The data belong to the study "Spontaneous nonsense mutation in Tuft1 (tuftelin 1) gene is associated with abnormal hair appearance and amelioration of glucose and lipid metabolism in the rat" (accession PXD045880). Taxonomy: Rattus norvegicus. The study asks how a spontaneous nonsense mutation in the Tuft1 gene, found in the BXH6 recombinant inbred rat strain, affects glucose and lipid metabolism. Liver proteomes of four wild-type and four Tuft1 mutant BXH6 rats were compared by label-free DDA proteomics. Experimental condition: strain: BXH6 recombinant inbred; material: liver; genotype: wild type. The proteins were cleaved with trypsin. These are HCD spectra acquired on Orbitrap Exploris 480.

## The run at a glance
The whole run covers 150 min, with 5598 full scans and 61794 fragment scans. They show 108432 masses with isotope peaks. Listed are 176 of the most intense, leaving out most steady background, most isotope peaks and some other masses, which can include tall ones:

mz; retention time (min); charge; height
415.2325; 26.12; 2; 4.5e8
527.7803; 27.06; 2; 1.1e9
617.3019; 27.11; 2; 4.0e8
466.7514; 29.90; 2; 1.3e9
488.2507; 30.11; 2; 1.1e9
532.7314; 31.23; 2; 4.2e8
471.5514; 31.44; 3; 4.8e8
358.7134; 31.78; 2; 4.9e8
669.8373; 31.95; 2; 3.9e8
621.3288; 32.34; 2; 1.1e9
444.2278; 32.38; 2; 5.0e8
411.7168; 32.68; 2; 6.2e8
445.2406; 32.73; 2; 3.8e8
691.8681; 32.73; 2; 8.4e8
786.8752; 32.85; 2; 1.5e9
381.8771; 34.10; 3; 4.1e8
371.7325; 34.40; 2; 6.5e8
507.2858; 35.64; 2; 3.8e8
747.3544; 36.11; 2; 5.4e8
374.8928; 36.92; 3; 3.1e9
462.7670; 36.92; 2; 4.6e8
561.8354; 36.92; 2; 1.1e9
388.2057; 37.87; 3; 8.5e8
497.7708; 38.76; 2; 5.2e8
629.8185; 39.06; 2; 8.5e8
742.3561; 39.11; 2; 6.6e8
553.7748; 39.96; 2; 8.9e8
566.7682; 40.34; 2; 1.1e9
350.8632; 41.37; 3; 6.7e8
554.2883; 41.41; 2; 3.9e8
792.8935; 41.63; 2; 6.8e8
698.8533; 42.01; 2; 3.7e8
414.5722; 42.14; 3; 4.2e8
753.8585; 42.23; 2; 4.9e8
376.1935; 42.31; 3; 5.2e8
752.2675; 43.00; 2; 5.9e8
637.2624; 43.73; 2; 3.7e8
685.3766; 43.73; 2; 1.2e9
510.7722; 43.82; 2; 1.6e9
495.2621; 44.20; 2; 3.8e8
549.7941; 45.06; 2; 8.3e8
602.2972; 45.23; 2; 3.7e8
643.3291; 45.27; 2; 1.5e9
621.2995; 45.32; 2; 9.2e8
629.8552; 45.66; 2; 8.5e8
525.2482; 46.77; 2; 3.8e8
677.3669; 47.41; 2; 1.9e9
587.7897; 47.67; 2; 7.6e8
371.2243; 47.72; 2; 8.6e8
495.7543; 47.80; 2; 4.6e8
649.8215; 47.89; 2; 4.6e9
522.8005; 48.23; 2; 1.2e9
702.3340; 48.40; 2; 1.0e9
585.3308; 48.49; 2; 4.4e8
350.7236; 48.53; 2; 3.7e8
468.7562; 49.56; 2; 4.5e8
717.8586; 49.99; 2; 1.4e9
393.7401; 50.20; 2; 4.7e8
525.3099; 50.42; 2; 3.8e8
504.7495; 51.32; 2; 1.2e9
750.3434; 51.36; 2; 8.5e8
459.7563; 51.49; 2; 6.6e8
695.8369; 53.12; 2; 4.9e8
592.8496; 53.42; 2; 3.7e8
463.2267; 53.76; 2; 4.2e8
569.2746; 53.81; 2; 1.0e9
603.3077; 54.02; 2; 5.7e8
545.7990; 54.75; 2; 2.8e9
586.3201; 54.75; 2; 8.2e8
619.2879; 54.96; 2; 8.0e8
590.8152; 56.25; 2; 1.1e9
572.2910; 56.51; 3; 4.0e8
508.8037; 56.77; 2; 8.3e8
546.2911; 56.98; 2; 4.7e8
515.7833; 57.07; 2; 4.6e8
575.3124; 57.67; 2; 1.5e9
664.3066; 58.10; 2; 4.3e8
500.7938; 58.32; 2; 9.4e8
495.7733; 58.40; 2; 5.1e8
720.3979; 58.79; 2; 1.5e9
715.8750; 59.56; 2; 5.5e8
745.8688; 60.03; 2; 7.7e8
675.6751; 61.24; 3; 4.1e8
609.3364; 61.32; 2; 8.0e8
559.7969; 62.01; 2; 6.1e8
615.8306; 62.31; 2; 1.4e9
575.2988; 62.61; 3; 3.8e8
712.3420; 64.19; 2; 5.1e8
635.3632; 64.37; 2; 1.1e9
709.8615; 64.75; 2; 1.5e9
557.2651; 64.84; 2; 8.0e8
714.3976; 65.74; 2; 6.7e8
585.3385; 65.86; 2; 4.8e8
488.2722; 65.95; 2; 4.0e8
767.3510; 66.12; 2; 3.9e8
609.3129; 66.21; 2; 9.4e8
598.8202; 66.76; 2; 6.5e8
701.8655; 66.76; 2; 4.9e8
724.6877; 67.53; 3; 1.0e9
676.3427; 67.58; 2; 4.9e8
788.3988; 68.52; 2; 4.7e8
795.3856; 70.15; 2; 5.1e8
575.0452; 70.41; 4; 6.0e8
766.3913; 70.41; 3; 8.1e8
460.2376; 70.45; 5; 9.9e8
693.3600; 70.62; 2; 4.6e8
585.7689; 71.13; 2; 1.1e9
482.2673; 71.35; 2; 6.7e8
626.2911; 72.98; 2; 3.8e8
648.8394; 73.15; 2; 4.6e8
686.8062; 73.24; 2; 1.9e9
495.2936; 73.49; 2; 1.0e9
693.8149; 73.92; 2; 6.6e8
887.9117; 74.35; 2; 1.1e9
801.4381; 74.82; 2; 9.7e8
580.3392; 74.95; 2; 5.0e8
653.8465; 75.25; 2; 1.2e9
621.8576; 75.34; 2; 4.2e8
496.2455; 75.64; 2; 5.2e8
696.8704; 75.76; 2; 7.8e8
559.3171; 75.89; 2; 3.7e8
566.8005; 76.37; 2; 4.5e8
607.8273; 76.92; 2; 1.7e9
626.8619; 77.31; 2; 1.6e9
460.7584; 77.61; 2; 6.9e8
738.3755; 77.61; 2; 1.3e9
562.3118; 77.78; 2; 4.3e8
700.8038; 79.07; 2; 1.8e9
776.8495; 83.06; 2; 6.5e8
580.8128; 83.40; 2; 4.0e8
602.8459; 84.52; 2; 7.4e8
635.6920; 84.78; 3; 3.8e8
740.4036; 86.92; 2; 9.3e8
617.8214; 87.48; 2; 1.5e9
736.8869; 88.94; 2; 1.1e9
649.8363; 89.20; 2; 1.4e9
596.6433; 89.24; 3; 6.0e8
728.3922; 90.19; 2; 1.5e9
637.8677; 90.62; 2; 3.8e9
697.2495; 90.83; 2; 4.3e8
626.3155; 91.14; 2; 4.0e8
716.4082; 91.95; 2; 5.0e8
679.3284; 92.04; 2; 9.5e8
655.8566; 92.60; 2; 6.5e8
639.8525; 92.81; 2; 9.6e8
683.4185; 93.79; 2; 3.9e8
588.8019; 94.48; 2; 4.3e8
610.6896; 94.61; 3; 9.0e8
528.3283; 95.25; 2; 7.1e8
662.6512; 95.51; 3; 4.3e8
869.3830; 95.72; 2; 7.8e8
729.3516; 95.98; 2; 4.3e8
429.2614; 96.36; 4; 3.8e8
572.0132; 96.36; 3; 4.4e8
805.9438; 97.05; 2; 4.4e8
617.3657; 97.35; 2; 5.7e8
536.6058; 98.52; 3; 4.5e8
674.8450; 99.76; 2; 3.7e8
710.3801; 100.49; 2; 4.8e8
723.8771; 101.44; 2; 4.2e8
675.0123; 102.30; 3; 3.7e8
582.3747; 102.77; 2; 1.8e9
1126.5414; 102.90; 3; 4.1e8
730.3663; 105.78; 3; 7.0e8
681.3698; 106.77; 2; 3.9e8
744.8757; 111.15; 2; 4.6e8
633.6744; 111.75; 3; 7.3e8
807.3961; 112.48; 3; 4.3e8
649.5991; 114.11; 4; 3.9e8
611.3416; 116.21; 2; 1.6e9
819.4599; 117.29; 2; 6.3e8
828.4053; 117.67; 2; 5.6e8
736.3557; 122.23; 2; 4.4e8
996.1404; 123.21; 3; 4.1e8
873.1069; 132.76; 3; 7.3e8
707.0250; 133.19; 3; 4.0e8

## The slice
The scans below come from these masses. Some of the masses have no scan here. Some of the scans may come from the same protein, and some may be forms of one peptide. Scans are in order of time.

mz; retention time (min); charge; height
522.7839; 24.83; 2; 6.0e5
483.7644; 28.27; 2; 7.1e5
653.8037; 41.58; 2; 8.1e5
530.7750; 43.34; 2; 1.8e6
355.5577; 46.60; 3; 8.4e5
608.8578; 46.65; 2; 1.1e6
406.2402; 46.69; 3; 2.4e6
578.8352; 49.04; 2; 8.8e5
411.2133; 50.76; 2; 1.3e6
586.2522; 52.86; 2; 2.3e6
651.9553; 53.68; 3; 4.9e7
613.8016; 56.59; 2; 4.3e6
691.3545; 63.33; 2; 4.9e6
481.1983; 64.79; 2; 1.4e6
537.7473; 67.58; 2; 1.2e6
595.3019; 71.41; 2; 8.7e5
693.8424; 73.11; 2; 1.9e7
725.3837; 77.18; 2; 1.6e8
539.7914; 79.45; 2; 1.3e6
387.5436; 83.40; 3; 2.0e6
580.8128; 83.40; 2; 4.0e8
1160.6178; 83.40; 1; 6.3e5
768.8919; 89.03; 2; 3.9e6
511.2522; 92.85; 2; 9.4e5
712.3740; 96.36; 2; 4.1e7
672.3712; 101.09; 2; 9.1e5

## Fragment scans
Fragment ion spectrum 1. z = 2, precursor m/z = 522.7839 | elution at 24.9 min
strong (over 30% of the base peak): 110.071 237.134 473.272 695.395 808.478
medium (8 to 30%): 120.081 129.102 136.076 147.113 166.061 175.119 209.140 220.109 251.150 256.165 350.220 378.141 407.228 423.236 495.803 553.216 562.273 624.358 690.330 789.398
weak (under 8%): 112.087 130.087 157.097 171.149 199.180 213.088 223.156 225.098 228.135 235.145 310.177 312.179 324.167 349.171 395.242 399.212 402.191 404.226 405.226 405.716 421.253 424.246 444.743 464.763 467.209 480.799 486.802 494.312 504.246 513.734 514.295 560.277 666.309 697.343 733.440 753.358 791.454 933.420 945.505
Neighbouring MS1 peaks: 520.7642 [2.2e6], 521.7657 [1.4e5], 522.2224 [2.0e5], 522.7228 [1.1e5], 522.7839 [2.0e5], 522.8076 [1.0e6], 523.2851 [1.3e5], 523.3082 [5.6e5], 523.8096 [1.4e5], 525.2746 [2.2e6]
Assigned peaks: {"y1": 175.119, "y2": 312.179, "y3": 399.212, "y4": 562.273, "y5": 690.330, "y6": 789.398, "y7(2+)": 444.743, "y8": 945.505, "b2": 157.097, "b3": 256.165, "a2": 129.102, "imm(H)": 110.071, "imm(R-17)": 112.087, "imm(Y)": 136.076}
ID: VGVVQYSHR
Posterior probability: 99%
Probable co-eluting peptide: VHLAQALHR (2+, m/z 522.81): b2 237.134, b3 350.220, b4 421.253, y5 624.358, y6 695.395, b7 733.440, y7 808.478

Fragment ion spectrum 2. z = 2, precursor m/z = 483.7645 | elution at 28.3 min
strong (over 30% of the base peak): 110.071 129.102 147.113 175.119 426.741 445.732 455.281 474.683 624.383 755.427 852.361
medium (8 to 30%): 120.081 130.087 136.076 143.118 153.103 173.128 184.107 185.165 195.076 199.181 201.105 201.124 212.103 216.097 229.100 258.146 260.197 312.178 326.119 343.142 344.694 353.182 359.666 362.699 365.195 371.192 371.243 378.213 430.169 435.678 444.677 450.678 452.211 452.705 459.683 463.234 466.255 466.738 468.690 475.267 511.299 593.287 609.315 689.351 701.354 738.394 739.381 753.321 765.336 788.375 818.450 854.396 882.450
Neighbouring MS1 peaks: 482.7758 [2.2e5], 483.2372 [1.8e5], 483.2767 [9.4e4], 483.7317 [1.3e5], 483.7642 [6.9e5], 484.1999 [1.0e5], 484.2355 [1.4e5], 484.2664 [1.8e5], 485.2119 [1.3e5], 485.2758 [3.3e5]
Assigned peaks: {"y1": 147.113, "y2": 260.197, "y4": 511.299, "y5": 624.383, "y6": 755.427, "y6(2+)": 378.213, "y7(2+)": 426.741, "b2": 212.103, "b3": 343.142, "y1-18": 129.102, "y1-17": 130.087, "y6-17": 738.394, "b2-17": 195.076, "b3-17": 326.119, "a2": 184.107, "int(LNH)": 365.195, "int(PMLNH)": 593.287, "imm(H)": 110.071}
ID: NPMLNHLK
Posterior probability: 99%

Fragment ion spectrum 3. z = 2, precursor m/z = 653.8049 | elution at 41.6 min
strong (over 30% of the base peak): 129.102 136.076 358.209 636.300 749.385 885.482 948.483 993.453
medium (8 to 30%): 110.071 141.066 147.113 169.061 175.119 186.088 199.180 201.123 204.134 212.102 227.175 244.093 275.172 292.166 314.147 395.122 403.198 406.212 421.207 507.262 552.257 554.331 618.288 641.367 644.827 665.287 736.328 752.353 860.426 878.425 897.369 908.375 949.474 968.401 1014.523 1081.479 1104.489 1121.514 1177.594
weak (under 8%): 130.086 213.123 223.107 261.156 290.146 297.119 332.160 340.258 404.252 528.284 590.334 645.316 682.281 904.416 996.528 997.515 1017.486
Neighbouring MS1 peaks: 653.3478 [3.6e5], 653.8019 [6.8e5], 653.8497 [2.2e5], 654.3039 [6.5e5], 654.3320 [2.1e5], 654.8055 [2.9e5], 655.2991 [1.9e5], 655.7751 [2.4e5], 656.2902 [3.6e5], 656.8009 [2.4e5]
Assigned peaks: {"y1": 147.113, "y2": 204.134, "y3": 275.172, "y4": 406.212, "y5": 507.262, "y6": 636.300, "y7": 749.385, "y8": 878.425, "y9": 993.453, "y10": 1121.514, "y11(2+)": 618.288, "b2": 186.088, "b3": 314.147, "y1-18": 129.102, "y1-17": 130.086, "y8-18": 860.426, "y10-17": 1104.489, "y10-18(2+)": 552.257, "b2-17": 169.061, "b3-17": 297.119}
ID: ANQDELETMAGK
Posterior probability: 99%
Probable co-eluting peptide: KYEPFSPVPGGK (2+, m/z 653.35): y3 261.156, b2 292.166, y4 358.209, b3 421.207, y6 554.331, y7 641.367, y9 885.482, b8 948.483, y10 1014.523, y11 1177.594

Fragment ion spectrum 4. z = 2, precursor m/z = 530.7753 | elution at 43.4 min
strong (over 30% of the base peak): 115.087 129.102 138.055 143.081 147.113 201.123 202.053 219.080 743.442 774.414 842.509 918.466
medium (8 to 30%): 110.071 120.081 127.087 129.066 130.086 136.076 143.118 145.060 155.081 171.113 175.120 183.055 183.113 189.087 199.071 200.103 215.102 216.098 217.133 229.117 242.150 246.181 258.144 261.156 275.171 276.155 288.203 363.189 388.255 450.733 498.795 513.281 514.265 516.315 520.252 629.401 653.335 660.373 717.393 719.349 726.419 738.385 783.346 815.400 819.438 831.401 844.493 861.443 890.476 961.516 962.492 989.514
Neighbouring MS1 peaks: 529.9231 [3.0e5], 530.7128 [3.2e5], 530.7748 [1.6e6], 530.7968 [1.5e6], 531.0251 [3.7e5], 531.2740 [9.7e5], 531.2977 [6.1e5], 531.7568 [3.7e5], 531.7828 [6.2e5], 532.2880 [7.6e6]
Assigned peaks: {"y1": 147.113, "y2": 246.181, "y5": 660.373, "y6": 717.393, "y7": 774.414, "y8": 861.443, "y9": 918.466, "y10": 989.514, "b2": 143.081, "b3": 200.103, "y1-18": 129.102, "y1-17": 130.086, "y9-18(2+)": 450.733, "a2": 115.087, "int(AGS)": 216.098, "int(WEVV)": 514.265}
ID: AAGSGGWEVVK
Posterior probability: 99%
Probable co-eluting peptide: AM[Oxidation]VNLQIQK (2+, m/z 530.80): b2 219.080, y2 275.171, y3 388.255, y4 516.315, y5 629.401, y6 743.442, y7 842.509

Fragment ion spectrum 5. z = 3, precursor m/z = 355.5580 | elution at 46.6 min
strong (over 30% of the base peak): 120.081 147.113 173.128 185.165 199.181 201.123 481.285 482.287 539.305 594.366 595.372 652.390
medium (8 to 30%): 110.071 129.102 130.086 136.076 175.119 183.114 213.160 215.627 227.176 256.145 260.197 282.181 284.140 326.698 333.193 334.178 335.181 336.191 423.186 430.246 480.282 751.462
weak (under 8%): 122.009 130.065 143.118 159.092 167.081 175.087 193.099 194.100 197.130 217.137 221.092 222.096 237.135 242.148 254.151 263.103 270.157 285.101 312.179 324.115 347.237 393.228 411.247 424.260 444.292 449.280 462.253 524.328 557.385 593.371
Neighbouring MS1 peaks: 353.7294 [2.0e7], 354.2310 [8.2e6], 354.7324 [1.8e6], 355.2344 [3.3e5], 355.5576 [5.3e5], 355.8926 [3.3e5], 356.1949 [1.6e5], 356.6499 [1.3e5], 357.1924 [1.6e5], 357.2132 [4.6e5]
Assigned peaks: {"y1": 175.119, "y2": 312.179, "y3": 411.247, "y4": 482.287, "y5": 539.305, "y5(2+)": 270.157, "y6": 652.390, "y6(2+)": 326.698, "y7": 751.462, "b2": 213.160, "a2": 185.165, "int(LGA)": 242.148, "imm(H)": 110.071}
ID: IVTVLGAVHR
Posterior probability: 99%

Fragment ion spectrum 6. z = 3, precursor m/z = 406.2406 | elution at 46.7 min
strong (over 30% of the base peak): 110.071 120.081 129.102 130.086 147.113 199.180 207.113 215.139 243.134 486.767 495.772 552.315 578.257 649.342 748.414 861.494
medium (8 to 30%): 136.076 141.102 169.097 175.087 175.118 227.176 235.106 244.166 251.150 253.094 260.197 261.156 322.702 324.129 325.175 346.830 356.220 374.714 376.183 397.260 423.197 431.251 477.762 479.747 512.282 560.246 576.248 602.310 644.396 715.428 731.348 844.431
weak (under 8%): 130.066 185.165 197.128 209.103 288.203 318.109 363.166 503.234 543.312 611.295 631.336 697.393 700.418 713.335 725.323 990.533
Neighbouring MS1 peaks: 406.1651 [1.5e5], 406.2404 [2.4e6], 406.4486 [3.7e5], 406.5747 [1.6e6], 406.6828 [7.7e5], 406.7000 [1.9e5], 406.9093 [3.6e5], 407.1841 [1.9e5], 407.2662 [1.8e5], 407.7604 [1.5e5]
Assigned peaks: {"y1": 147.113, "y2": 260.197, "y3": 397.260, "y4": 512.282, "y5": 649.342, "y5(2+)": 325.175, "y6": 748.414, "y7": 861.494, "y7(2+)": 431.251, "y8": 990.533, "y8(2+)": 495.772, "y9(2+)": 552.315, "b2": 227.176, "b3": 356.220, "y1-18": 129.102, "y1-17": 130.086, "y5-18": 631.336, "y8-18(2+)": 486.767, "y9-18(2+)": 543.312, "a2": 199.180, "int(LE-28)": 215.139, "int(LE)": 243.134, "int(HL)": 251.150, "int(HD)": 253.094, "int(HDHL)": 503.234, "imm(H)": 110.071}
ID: ILELVHDHLK
Posterior probability: 99%

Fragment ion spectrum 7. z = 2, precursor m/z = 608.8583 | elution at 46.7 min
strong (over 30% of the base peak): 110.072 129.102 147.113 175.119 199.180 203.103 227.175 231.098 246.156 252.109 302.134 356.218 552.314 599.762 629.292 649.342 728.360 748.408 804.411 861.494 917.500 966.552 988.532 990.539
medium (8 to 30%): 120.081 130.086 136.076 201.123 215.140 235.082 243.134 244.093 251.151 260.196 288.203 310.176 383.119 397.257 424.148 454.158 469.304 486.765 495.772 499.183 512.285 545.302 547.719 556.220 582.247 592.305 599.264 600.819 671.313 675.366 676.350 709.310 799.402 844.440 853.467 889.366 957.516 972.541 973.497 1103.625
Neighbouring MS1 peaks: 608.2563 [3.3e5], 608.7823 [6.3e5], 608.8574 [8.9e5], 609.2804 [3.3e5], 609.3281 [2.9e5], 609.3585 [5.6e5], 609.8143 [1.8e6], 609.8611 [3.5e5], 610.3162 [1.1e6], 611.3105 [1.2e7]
Same neutral mass as scan 6, in a different charge state and at about the same time. The peaks in common include that scan's y3, y4, y5, y6, y7, y8, y8(2+) and y9(2+).
Assigned peaks: {"y1": 147.113, "y2": 260.196, "y3": 397.257, "y4": 512.285, "y5": 649.342, "y6": 748.408, "y7": 861.494, "y8": 990.539, "y8(2+)": 495.772, "y9": 1103.625, "y9(2+)": 552.314, "b2": 227.175, "b3": 356.218, "b4": 469.304, "b8": 957.516, "y1-18": 129.102, "y1-17": 130.086, "y8-18(2+)": 486.765, "a2": 199.180, "int(LE-28)": 215.140, "int(LE)": 243.134, "int(HL)": 251.151, "imm(H)": 110.072}
ID: ILELVHDHLK
Posterior probability: 99%
Probable co-eluting peptide: TEALEALQSEK (2+, m/z 609.82): b2 231.098, b3 302.134, y6 675.366, y7 804.411, y8 917.500, y9 988.532

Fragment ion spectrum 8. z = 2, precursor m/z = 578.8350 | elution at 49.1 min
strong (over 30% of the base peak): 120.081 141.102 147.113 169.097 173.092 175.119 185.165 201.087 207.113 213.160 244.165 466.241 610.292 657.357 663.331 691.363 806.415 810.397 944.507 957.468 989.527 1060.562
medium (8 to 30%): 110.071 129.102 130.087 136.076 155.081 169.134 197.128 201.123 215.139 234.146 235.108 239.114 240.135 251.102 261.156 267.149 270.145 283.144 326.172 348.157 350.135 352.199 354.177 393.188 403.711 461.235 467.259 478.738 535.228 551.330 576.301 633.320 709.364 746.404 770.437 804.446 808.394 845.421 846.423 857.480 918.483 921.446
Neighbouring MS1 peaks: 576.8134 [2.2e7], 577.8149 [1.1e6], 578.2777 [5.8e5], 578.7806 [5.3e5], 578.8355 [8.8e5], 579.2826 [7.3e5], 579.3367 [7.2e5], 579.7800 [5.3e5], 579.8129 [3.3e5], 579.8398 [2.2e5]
Assigned peaks: {"y1": 147.113, "y2": 261.156, "y4": 461.235, "y6": 657.357, "y7": 770.437, "y8": 857.480, "y9": 944.507, "b2": 213.160, "y1-18": 129.102, "y1-17": 130.087, "a2": 185.165, "int(PVE)": 326.172}
ID: LVSSLPVEANK
Posterior probability: 99%

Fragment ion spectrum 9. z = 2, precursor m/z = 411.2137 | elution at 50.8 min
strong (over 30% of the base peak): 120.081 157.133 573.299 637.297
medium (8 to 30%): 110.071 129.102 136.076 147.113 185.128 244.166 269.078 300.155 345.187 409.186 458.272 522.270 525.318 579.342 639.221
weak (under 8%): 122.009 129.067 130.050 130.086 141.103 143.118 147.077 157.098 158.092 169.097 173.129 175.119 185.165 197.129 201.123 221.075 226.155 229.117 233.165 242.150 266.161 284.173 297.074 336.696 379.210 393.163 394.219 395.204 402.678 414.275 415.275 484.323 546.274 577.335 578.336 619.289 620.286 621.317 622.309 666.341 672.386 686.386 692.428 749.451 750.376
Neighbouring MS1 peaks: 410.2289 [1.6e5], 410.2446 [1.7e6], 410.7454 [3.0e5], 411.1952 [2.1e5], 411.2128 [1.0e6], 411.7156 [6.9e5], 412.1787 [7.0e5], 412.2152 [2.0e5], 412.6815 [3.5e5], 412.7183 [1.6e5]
Assigned peaks: {"y1": 175.119, "y3": 409.186, "y4": 522.270, "y5": 637.297, "y6": 750.376, "b2": 185.128, "b3": 300.155, "y1-17": 158.092, "y3-64": 345.187, "y4-64": 458.272, "y5-64": 573.299, "y5-18": 619.289, "y6-64": 686.386, "a2": 157.133}
ID: ALDLSM[Oxidation]R
Posterior probability: 99%

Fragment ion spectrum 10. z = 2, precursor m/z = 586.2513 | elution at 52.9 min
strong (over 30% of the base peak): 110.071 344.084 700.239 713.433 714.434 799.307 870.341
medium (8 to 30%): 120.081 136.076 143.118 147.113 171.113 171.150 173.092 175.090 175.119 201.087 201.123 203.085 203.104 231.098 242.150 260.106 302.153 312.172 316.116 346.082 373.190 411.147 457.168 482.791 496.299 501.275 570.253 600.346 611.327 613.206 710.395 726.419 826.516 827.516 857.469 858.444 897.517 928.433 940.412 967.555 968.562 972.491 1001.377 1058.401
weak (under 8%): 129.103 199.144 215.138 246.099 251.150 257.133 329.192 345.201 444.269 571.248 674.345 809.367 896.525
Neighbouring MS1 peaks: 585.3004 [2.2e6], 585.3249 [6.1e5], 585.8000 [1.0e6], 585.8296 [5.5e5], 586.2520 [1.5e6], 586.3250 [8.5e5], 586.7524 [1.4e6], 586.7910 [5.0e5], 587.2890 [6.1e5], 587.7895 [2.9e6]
Assigned peaks: {"y1": 175.119, "y3": 411.147, "y5": 613.206, "y6": 700.239, "y7": 799.307, "y8": 870.341, "y9": 1001.377, "y10": 1058.401, "b2": 171.113, "b3": 302.153, "b4": 373.190, "a2": 143.118, "int(GMA)": 260.106}
ID: LGMAVSSDSC[Methylthio]R
Posterior probability: 99%
Probable co-eluting peptide: GC[Methylthio]HLLVATPGR (2+, m/z 585.30): y3 329.192, b3 344.084, b4 457.168, y5 501.275, b5 570.253, y6 600.346, y7 713.433, y8 826.516

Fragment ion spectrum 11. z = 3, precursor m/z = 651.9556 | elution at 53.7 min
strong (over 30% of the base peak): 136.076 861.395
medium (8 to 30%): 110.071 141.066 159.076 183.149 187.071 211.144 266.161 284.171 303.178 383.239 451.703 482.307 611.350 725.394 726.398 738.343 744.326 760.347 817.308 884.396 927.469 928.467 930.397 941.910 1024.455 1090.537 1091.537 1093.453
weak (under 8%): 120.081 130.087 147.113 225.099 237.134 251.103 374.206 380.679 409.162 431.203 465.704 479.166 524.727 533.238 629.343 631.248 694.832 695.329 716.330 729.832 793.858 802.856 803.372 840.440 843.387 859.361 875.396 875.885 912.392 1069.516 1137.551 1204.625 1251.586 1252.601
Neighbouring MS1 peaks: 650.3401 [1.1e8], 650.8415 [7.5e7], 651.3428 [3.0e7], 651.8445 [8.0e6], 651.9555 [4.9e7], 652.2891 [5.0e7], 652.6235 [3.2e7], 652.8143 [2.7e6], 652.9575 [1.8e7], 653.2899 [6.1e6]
Assigned peaks: {"y1": 147.113, "y2": 284.171, "y3": 383.239, "y4": 482.307, "y5": 611.350, "y6": 760.347, "y6(2+)": 380.679, "y7": 861.395, "y7(2+)": 431.203, "y8": 1024.455, "y9": 1137.551, "y10": 1251.586, "y11(2+)": 694.832, "y12(2+)": 738.343, "y13(2+)": 802.856, "y14(2+)": 884.396, "y15(2+)": 941.910, "b2": 187.071, "b7": 817.308, "b7(2+)": 409.162, "b8": 930.397, "b8(2+)": 465.704, "b9": 1093.453, "y1-17": 130.087, "y2-18": 266.161, "y7-18": 843.387, "y12-17(2+)": 729.832, "y13-18(2+)": 793.858, "y14-18(2+)": 875.396, "y14-17(2+)": 875.885, "b8-18": 912.392, "a2": 159.076, "int(SH)": 225.099, "int(VH)": 237.134, "int(TC[Methylthio]EV)": 479.166, "imm(H)": 110.071, "imm(Y)": 136.076, "y11(2+) isotope": 695.329}
ID: ADYESHNLYTC[Methylthio]EVVHK
Posterior probability: 99%

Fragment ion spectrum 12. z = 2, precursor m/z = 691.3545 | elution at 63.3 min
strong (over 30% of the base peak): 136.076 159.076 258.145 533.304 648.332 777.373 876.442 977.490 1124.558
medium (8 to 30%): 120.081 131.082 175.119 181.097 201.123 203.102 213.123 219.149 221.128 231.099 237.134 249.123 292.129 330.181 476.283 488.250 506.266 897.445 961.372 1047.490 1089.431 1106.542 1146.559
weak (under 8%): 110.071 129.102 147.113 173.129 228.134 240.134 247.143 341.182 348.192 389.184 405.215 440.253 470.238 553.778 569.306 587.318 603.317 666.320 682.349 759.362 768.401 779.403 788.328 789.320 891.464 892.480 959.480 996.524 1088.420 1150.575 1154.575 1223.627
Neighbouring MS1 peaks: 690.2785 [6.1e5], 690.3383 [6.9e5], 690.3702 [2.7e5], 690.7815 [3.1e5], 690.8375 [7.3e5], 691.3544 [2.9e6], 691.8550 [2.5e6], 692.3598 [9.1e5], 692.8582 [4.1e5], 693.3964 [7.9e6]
Assigned peaks: {"y1": 175.119, "y4": 506.266, "y6": 768.401, "y7": 897.445, "y8": 996.524, "y10": 1154.575, "b2": 228.134, "b7": 777.373, "b8": 876.442, "b7-18": 759.362, "precursor-18(2+)": 682.349, "int(SAV-18)": 240.134, "int(SAV)": 258.145, "imm(Y)": 136.076}
ID: LNSAVEYVPYAR
Posterior probability: 90%

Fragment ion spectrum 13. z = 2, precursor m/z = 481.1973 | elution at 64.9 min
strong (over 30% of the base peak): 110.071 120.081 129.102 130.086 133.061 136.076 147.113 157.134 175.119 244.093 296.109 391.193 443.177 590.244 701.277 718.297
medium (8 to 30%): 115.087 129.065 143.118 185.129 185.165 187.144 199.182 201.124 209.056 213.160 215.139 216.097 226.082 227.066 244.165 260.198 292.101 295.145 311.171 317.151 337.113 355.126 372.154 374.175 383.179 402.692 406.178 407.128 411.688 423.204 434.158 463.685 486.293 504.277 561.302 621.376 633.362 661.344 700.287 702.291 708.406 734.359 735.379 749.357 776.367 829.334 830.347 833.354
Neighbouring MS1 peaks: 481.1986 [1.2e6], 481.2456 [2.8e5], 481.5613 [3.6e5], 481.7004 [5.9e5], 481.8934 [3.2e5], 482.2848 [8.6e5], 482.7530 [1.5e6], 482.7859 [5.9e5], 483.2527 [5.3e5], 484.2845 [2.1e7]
Assigned peaks: {"y1": 147.113, "y2": 296.109, "y3": 443.177, "y4": 590.244, "y5": 718.297, "b2": 244.093, "b3": 372.154, "y1-18": 129.102, "y1-17": 130.086, "y5-17": 701.277, "y6-17": 829.334, "b2-18": 226.082, "b2-17": 227.066, "b3-17": 355.126, "a2": 216.097, "int(FF)": 295.145, "int(QFF)": 423.204, "imm(F)": 120.081}
ID: DQQFFC[Methylthio]K
Posterior probability: 99%

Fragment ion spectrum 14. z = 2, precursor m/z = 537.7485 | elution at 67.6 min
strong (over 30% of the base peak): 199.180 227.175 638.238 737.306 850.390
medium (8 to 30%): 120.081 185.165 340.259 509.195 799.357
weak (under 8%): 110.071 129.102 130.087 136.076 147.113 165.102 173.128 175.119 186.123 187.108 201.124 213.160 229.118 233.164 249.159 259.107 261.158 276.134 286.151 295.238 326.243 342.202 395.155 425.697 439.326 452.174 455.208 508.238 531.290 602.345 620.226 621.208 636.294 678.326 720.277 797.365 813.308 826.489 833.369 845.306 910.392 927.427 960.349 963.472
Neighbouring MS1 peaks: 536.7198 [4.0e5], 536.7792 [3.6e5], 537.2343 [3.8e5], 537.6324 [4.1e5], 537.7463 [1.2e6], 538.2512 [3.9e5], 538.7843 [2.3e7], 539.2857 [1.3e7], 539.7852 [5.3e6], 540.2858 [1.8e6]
Assigned peaks: {"y1": 175.119, "y3": 395.155, "y4": 508.238, "y5": 636.294, "y6": 799.357, "y7": 927.427, "b2": 276.134, "y7-17": 910.392, "b2-17": 259.107, "imm(F)": 120.081, "imm(Y)": 136.076}
ID: FQYQLAC[Methylthio]R
Posterior probability: 90%

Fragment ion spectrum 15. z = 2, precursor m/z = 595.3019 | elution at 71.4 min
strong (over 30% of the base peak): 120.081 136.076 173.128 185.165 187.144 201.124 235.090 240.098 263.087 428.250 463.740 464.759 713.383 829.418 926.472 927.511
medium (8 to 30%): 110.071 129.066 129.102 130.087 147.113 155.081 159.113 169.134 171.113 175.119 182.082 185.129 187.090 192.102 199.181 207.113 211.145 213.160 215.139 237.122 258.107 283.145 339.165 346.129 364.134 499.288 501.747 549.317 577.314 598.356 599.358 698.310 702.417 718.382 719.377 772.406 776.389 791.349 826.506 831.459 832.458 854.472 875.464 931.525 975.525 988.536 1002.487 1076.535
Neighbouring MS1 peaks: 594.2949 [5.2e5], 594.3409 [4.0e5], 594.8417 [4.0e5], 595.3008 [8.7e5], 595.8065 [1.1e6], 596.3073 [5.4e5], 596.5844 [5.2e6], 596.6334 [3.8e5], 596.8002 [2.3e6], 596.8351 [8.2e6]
Assigned peaks: {"y1": 147.113, "y4": 428.250, "y5": 499.288, "y6": 598.356, "y7": 713.383, "y9": 927.511, "b2": 263.087, "b3": 364.134, "y1-18": 129.102, "y1-17": 130.087, "b3-18": 346.129, "a2": 235.090}
ID: C[Methylthio]LTIDVAPPSK
Posterior probability: 99%

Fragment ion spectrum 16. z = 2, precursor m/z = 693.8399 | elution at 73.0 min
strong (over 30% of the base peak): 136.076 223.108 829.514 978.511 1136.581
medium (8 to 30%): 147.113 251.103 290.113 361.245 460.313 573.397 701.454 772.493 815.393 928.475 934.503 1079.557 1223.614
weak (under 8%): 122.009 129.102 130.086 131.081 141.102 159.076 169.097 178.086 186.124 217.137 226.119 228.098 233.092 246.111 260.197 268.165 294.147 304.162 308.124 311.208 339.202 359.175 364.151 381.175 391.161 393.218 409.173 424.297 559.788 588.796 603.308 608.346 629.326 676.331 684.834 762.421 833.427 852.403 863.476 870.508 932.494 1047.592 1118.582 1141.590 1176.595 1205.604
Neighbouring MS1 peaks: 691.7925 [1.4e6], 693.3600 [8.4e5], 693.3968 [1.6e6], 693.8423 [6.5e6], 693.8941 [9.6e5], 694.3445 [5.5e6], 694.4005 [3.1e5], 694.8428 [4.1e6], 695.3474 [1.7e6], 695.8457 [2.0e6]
Assigned peaks: {"y1": 147.113, "y2": 260.197, "y3": 361.245, "y4": 460.313, "y5": 573.397, "y6": 701.454, "y7": 772.493, "y8": 829.514, "y9": 978.511, "y10": 1079.557, "y11": 1136.581, "y12": 1223.614, "b2": 251.103, "b3": 308.124, "b4": 409.173, "y1-18": 129.102, "y1-17": 130.086, "y11-18(2+)": 559.788, "y12-18": 1205.604, "y12-18(2+)": 603.308, "b2-18": 233.092, "b3-18": 290.113, "b4-18": 391.161, "a2": 223.108, "a4": 381.175, "precursor-18(2+)": 684.834, "int(GT-28)": 131.081, "int(GT)": 159.076, "imm(Y)": 136.076}
ID: YSGTC[Methylthio]GAQLVTLK
Posterior probability: 99%
Probable co-eluting peptide: LGPALATGNVVVM[Oxidation]K (2+, m/z 693.39): b3 268.165, y2 294.147, b4 339.202, y3 393.218, y7 762.421, y9 934.503, y10 1047.592

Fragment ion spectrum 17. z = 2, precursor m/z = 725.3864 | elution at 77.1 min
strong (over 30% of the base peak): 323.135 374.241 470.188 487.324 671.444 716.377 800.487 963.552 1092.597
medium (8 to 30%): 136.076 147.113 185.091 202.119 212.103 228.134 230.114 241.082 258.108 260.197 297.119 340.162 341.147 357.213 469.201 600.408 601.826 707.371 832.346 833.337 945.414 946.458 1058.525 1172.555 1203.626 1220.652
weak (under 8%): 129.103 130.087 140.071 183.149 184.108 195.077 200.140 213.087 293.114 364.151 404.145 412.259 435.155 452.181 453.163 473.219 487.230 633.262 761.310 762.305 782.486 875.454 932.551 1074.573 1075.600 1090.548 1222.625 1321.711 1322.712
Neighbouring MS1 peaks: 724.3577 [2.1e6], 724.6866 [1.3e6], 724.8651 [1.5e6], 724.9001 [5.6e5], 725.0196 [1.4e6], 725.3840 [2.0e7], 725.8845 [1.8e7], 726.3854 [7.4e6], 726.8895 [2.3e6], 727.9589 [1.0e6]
Assigned peaks: {"y1": 147.113, "y2": 260.197, "y3": 374.241, "y4": 487.324, "y5": 600.408, "y6": 671.444, "y7": 800.487, "y8": 963.552, "y9": 1092.597, "y10": 1220.652, "y11": 1321.711, "b2": 230.114, "y1-18": 129.103, "y1-17": 130.087, "y3-17": 357.213, "y10-17": 1203.626, "y10-18(2+)": 601.826, "b2-18": 212.103, "b2-17": 213.087, "b3-18": 340.162, "b3-17": 341.147, "b4-18": 469.201, "b4-17": 470.188, "b6-18": 761.310, "b7-18": 832.346, "b7-17": 833.337, "b9-18": 1058.525, "b10-18": 1172.555, "a2": 202.119, "precursor-18(2+)": 716.377, "int(LN-28)": 200.140, "int(LN)": 228.134, "int(QE)": 258.108, "int(EY)": 293.114, "int(YEA)": 364.151, "int(ALLN)": 412.259, "imm(Y)": 136.076, "y11 isotope": 1322.712}
ID: QTQEYEALLNIK
Posterior probability: 99%

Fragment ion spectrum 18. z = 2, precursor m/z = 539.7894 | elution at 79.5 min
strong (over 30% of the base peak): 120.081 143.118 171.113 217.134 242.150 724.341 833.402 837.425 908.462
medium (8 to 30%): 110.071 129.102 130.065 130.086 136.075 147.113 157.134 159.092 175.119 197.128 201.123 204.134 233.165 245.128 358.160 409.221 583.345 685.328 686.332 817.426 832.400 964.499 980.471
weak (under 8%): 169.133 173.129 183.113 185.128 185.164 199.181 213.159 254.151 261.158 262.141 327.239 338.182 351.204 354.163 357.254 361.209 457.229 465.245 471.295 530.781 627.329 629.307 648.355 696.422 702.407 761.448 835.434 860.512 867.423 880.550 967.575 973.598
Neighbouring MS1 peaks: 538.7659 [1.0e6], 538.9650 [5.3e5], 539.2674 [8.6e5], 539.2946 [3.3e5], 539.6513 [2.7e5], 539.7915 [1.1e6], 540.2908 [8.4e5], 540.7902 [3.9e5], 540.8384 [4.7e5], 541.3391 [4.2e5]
Assigned peaks: {"y1": 175.119, "y2": 338.182, "y3": 409.221, "y5": 724.341, "y6": 837.425, "y7": 908.462, "b2": 171.113, "b3": 242.150, "y5-17(2+)": 354.163, "a2": 143.118, "precursor-18(2+)": 530.781, "imm(Y)": 136.075, "imm(W)": 159.092}
ID: GLAIWEAYR
Posterior probability: 99%

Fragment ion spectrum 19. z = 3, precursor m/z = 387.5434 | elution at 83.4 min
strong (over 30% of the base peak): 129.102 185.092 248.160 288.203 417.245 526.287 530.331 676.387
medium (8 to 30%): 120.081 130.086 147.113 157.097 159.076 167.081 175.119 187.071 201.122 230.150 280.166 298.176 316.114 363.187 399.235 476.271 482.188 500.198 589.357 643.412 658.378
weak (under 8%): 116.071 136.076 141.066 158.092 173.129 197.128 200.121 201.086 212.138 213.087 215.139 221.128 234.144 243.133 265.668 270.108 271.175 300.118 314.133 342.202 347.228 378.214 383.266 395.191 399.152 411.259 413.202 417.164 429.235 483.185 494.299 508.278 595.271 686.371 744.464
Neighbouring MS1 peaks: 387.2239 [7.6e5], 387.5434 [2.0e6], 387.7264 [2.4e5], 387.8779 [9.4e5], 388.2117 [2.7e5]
Assigned peaks: {"y1": 175.119, "y2": 288.203, "y3": 417.245, "y4": 530.331, "y4(2+)": 265.668, "y5": 643.412, "y6": 744.464, "b2": 187.071, "b3": 316.114, "b4": 417.164, "y1-17": 158.092, "y2-17": 271.175, "y3-18": 399.235, "y3-18(2+)": 200.121, "b4-18": 399.152, "b5-18": 500.198, "a2": 159.076}
ID: DAETTLLELR
Posterior probability: 99%

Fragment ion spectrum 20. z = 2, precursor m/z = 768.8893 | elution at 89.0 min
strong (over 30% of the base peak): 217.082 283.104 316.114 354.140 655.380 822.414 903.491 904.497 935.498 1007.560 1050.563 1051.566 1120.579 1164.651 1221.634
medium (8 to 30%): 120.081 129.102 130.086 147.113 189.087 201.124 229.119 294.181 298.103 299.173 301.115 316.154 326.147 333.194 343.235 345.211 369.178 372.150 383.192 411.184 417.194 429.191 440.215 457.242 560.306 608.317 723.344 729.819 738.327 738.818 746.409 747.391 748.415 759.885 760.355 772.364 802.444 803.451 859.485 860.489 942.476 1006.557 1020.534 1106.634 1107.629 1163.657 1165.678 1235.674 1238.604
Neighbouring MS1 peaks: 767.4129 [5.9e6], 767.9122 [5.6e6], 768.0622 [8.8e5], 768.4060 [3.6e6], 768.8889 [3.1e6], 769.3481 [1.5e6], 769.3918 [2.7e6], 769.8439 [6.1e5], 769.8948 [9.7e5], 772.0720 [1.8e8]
Assigned peaks: {"y1": 147.113, "y2": 333.194, "y4": 608.317, "y5": 723.344, "y6": 822.414, "y7": 935.498, "y9": 1120.579, "y10": 1221.634, "b2": 217.082, "b3": 316.154, "b4": 417.194, "y1-18": 129.102, "y1-17": 130.086, "a2": 189.087, "precursor-18(2+)": 759.885, "int(GQL)": 299.173, "imm(F)": 120.081}
ID: SEVTGQLVDFQWK
Posterior probability: 99%

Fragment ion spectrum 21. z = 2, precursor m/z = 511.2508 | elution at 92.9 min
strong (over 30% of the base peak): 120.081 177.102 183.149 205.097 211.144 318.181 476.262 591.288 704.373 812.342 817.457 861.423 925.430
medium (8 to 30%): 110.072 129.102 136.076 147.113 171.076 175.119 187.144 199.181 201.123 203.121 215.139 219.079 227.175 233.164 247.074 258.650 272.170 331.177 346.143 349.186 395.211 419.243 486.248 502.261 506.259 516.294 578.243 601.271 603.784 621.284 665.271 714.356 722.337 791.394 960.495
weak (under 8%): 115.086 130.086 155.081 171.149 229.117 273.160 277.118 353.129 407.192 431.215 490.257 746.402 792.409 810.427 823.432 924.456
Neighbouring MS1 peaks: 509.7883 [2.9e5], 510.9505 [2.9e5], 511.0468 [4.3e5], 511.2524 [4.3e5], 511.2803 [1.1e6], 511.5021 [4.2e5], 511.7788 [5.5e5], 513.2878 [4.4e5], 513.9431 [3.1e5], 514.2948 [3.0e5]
Assigned peaks: nothing assigned
ID: not identified

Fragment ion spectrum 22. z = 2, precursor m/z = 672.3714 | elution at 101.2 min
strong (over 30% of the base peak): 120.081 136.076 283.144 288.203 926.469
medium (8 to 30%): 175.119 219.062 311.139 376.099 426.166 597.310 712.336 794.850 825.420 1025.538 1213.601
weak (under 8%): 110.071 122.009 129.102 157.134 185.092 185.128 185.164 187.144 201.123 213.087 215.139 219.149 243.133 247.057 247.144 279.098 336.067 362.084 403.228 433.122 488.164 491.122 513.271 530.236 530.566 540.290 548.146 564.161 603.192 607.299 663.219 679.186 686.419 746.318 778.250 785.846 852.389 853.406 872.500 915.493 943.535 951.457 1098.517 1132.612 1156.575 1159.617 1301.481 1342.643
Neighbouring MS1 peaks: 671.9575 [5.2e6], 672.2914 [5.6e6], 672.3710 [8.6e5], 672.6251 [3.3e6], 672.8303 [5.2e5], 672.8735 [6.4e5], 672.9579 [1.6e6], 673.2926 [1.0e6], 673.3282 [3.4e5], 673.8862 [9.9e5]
Assigned peaks: {"y1": 175.119, "y6": 686.419, "y7": 872.500, "y8": 943.535, "y10": 1159.617, "b2": 185.128, "a2": 157.134}
ID: ALSEAWALDLVR
Posterior probability: 90%

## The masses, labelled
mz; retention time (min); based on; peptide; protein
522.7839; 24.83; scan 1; VGVVQYSHR; Col6a5
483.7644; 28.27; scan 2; NPMLNHLK; Col6a5
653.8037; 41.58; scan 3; ANQDELETMAGK; Col6a5
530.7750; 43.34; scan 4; AAGSGGWEVVK; Tmem214
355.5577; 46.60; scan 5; IVTVLGAVHR; Pafah2
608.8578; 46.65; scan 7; ILELVHDHLK; Stat2
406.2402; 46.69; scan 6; ILELVHDHLK; Stat2
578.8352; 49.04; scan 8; LVSSLPVEANK; a variant or close relative of Col6a5
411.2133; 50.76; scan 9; ALDLSM[Oxidation]R; Uqcrb
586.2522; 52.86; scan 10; LGMAVSSDSC[Methylthio]R; Commd6
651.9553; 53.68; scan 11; ADYESHNLYTC[Methylthio]EVVHK; Ig kappa chain C region, B allele (P01835)
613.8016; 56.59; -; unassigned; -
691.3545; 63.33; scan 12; LNSAVEYVPYAR; Mocs3
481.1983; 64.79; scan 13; DQQFFC[Methylthio]K; Stat2
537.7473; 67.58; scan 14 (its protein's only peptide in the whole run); FQYQLAC[Methylthio]R; Tmem209 (rests on one peptide)
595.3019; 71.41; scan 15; C[Methylthio]LTIDVAPPSK; Sart3
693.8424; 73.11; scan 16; YSGTC[Methylthio]GAQLVTLK; Lamp1
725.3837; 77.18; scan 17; QTQEYEALLNIK; Krt18 (or a close relative)
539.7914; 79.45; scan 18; GLAIWEAYR; Sart3
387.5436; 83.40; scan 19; DAETTLLELR; Krt18 (or a close relative)
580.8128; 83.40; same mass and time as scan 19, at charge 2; DAETTLLELR; Krt18 (or a close relative)
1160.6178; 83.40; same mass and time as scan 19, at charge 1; DAETTLLELR; Krt18 (or a close relative)
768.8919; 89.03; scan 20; SEVTGQLVDFQWK; Commd6
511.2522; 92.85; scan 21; unassigned; -
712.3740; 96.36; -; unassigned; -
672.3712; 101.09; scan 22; ALSEAWALDLVR; Mocs3

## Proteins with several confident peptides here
- Scans 1, 2, 3 and 8: 4 peptides of Collagen alpha-5(VI) chain (Col6a5, A0A0G2JTX7) or of its close relatives.
- Scans 6, 7 and 13: 2 peptides of Signal transducer and activator of transcription (Stat2, Q5XI26). These scans cover residues 481-487 and 560-569 of its 842 residues.
- Scans 10 and 20: 2 peptides of COMM domain-containing protein 6 (Commd6, D4A8E7). These scans cover residues 36-59 of its 108 residues.
- Scans 12 and 22: 2 peptides of Adenylyltransferase and sulfurtransferase MOCS3 (Mocs3, A0ABK0L1R3). These scans cover residues 240-263 of its 552 residues.
- Scans 15 and 18: 2 peptides of Spliceosome associated factor 3, U4/U6 recycling protein (Sart3, D3ZAS8). These scans cover residues 223-231 and 686-696 of its 978 residues.
- Scans 17 and 19: 2 peptides of Keratin, type I cytoskeletal 18 (Krt18, Q5BJY9). These scans cover residues 284-293 and 352-363 of its 423 residues.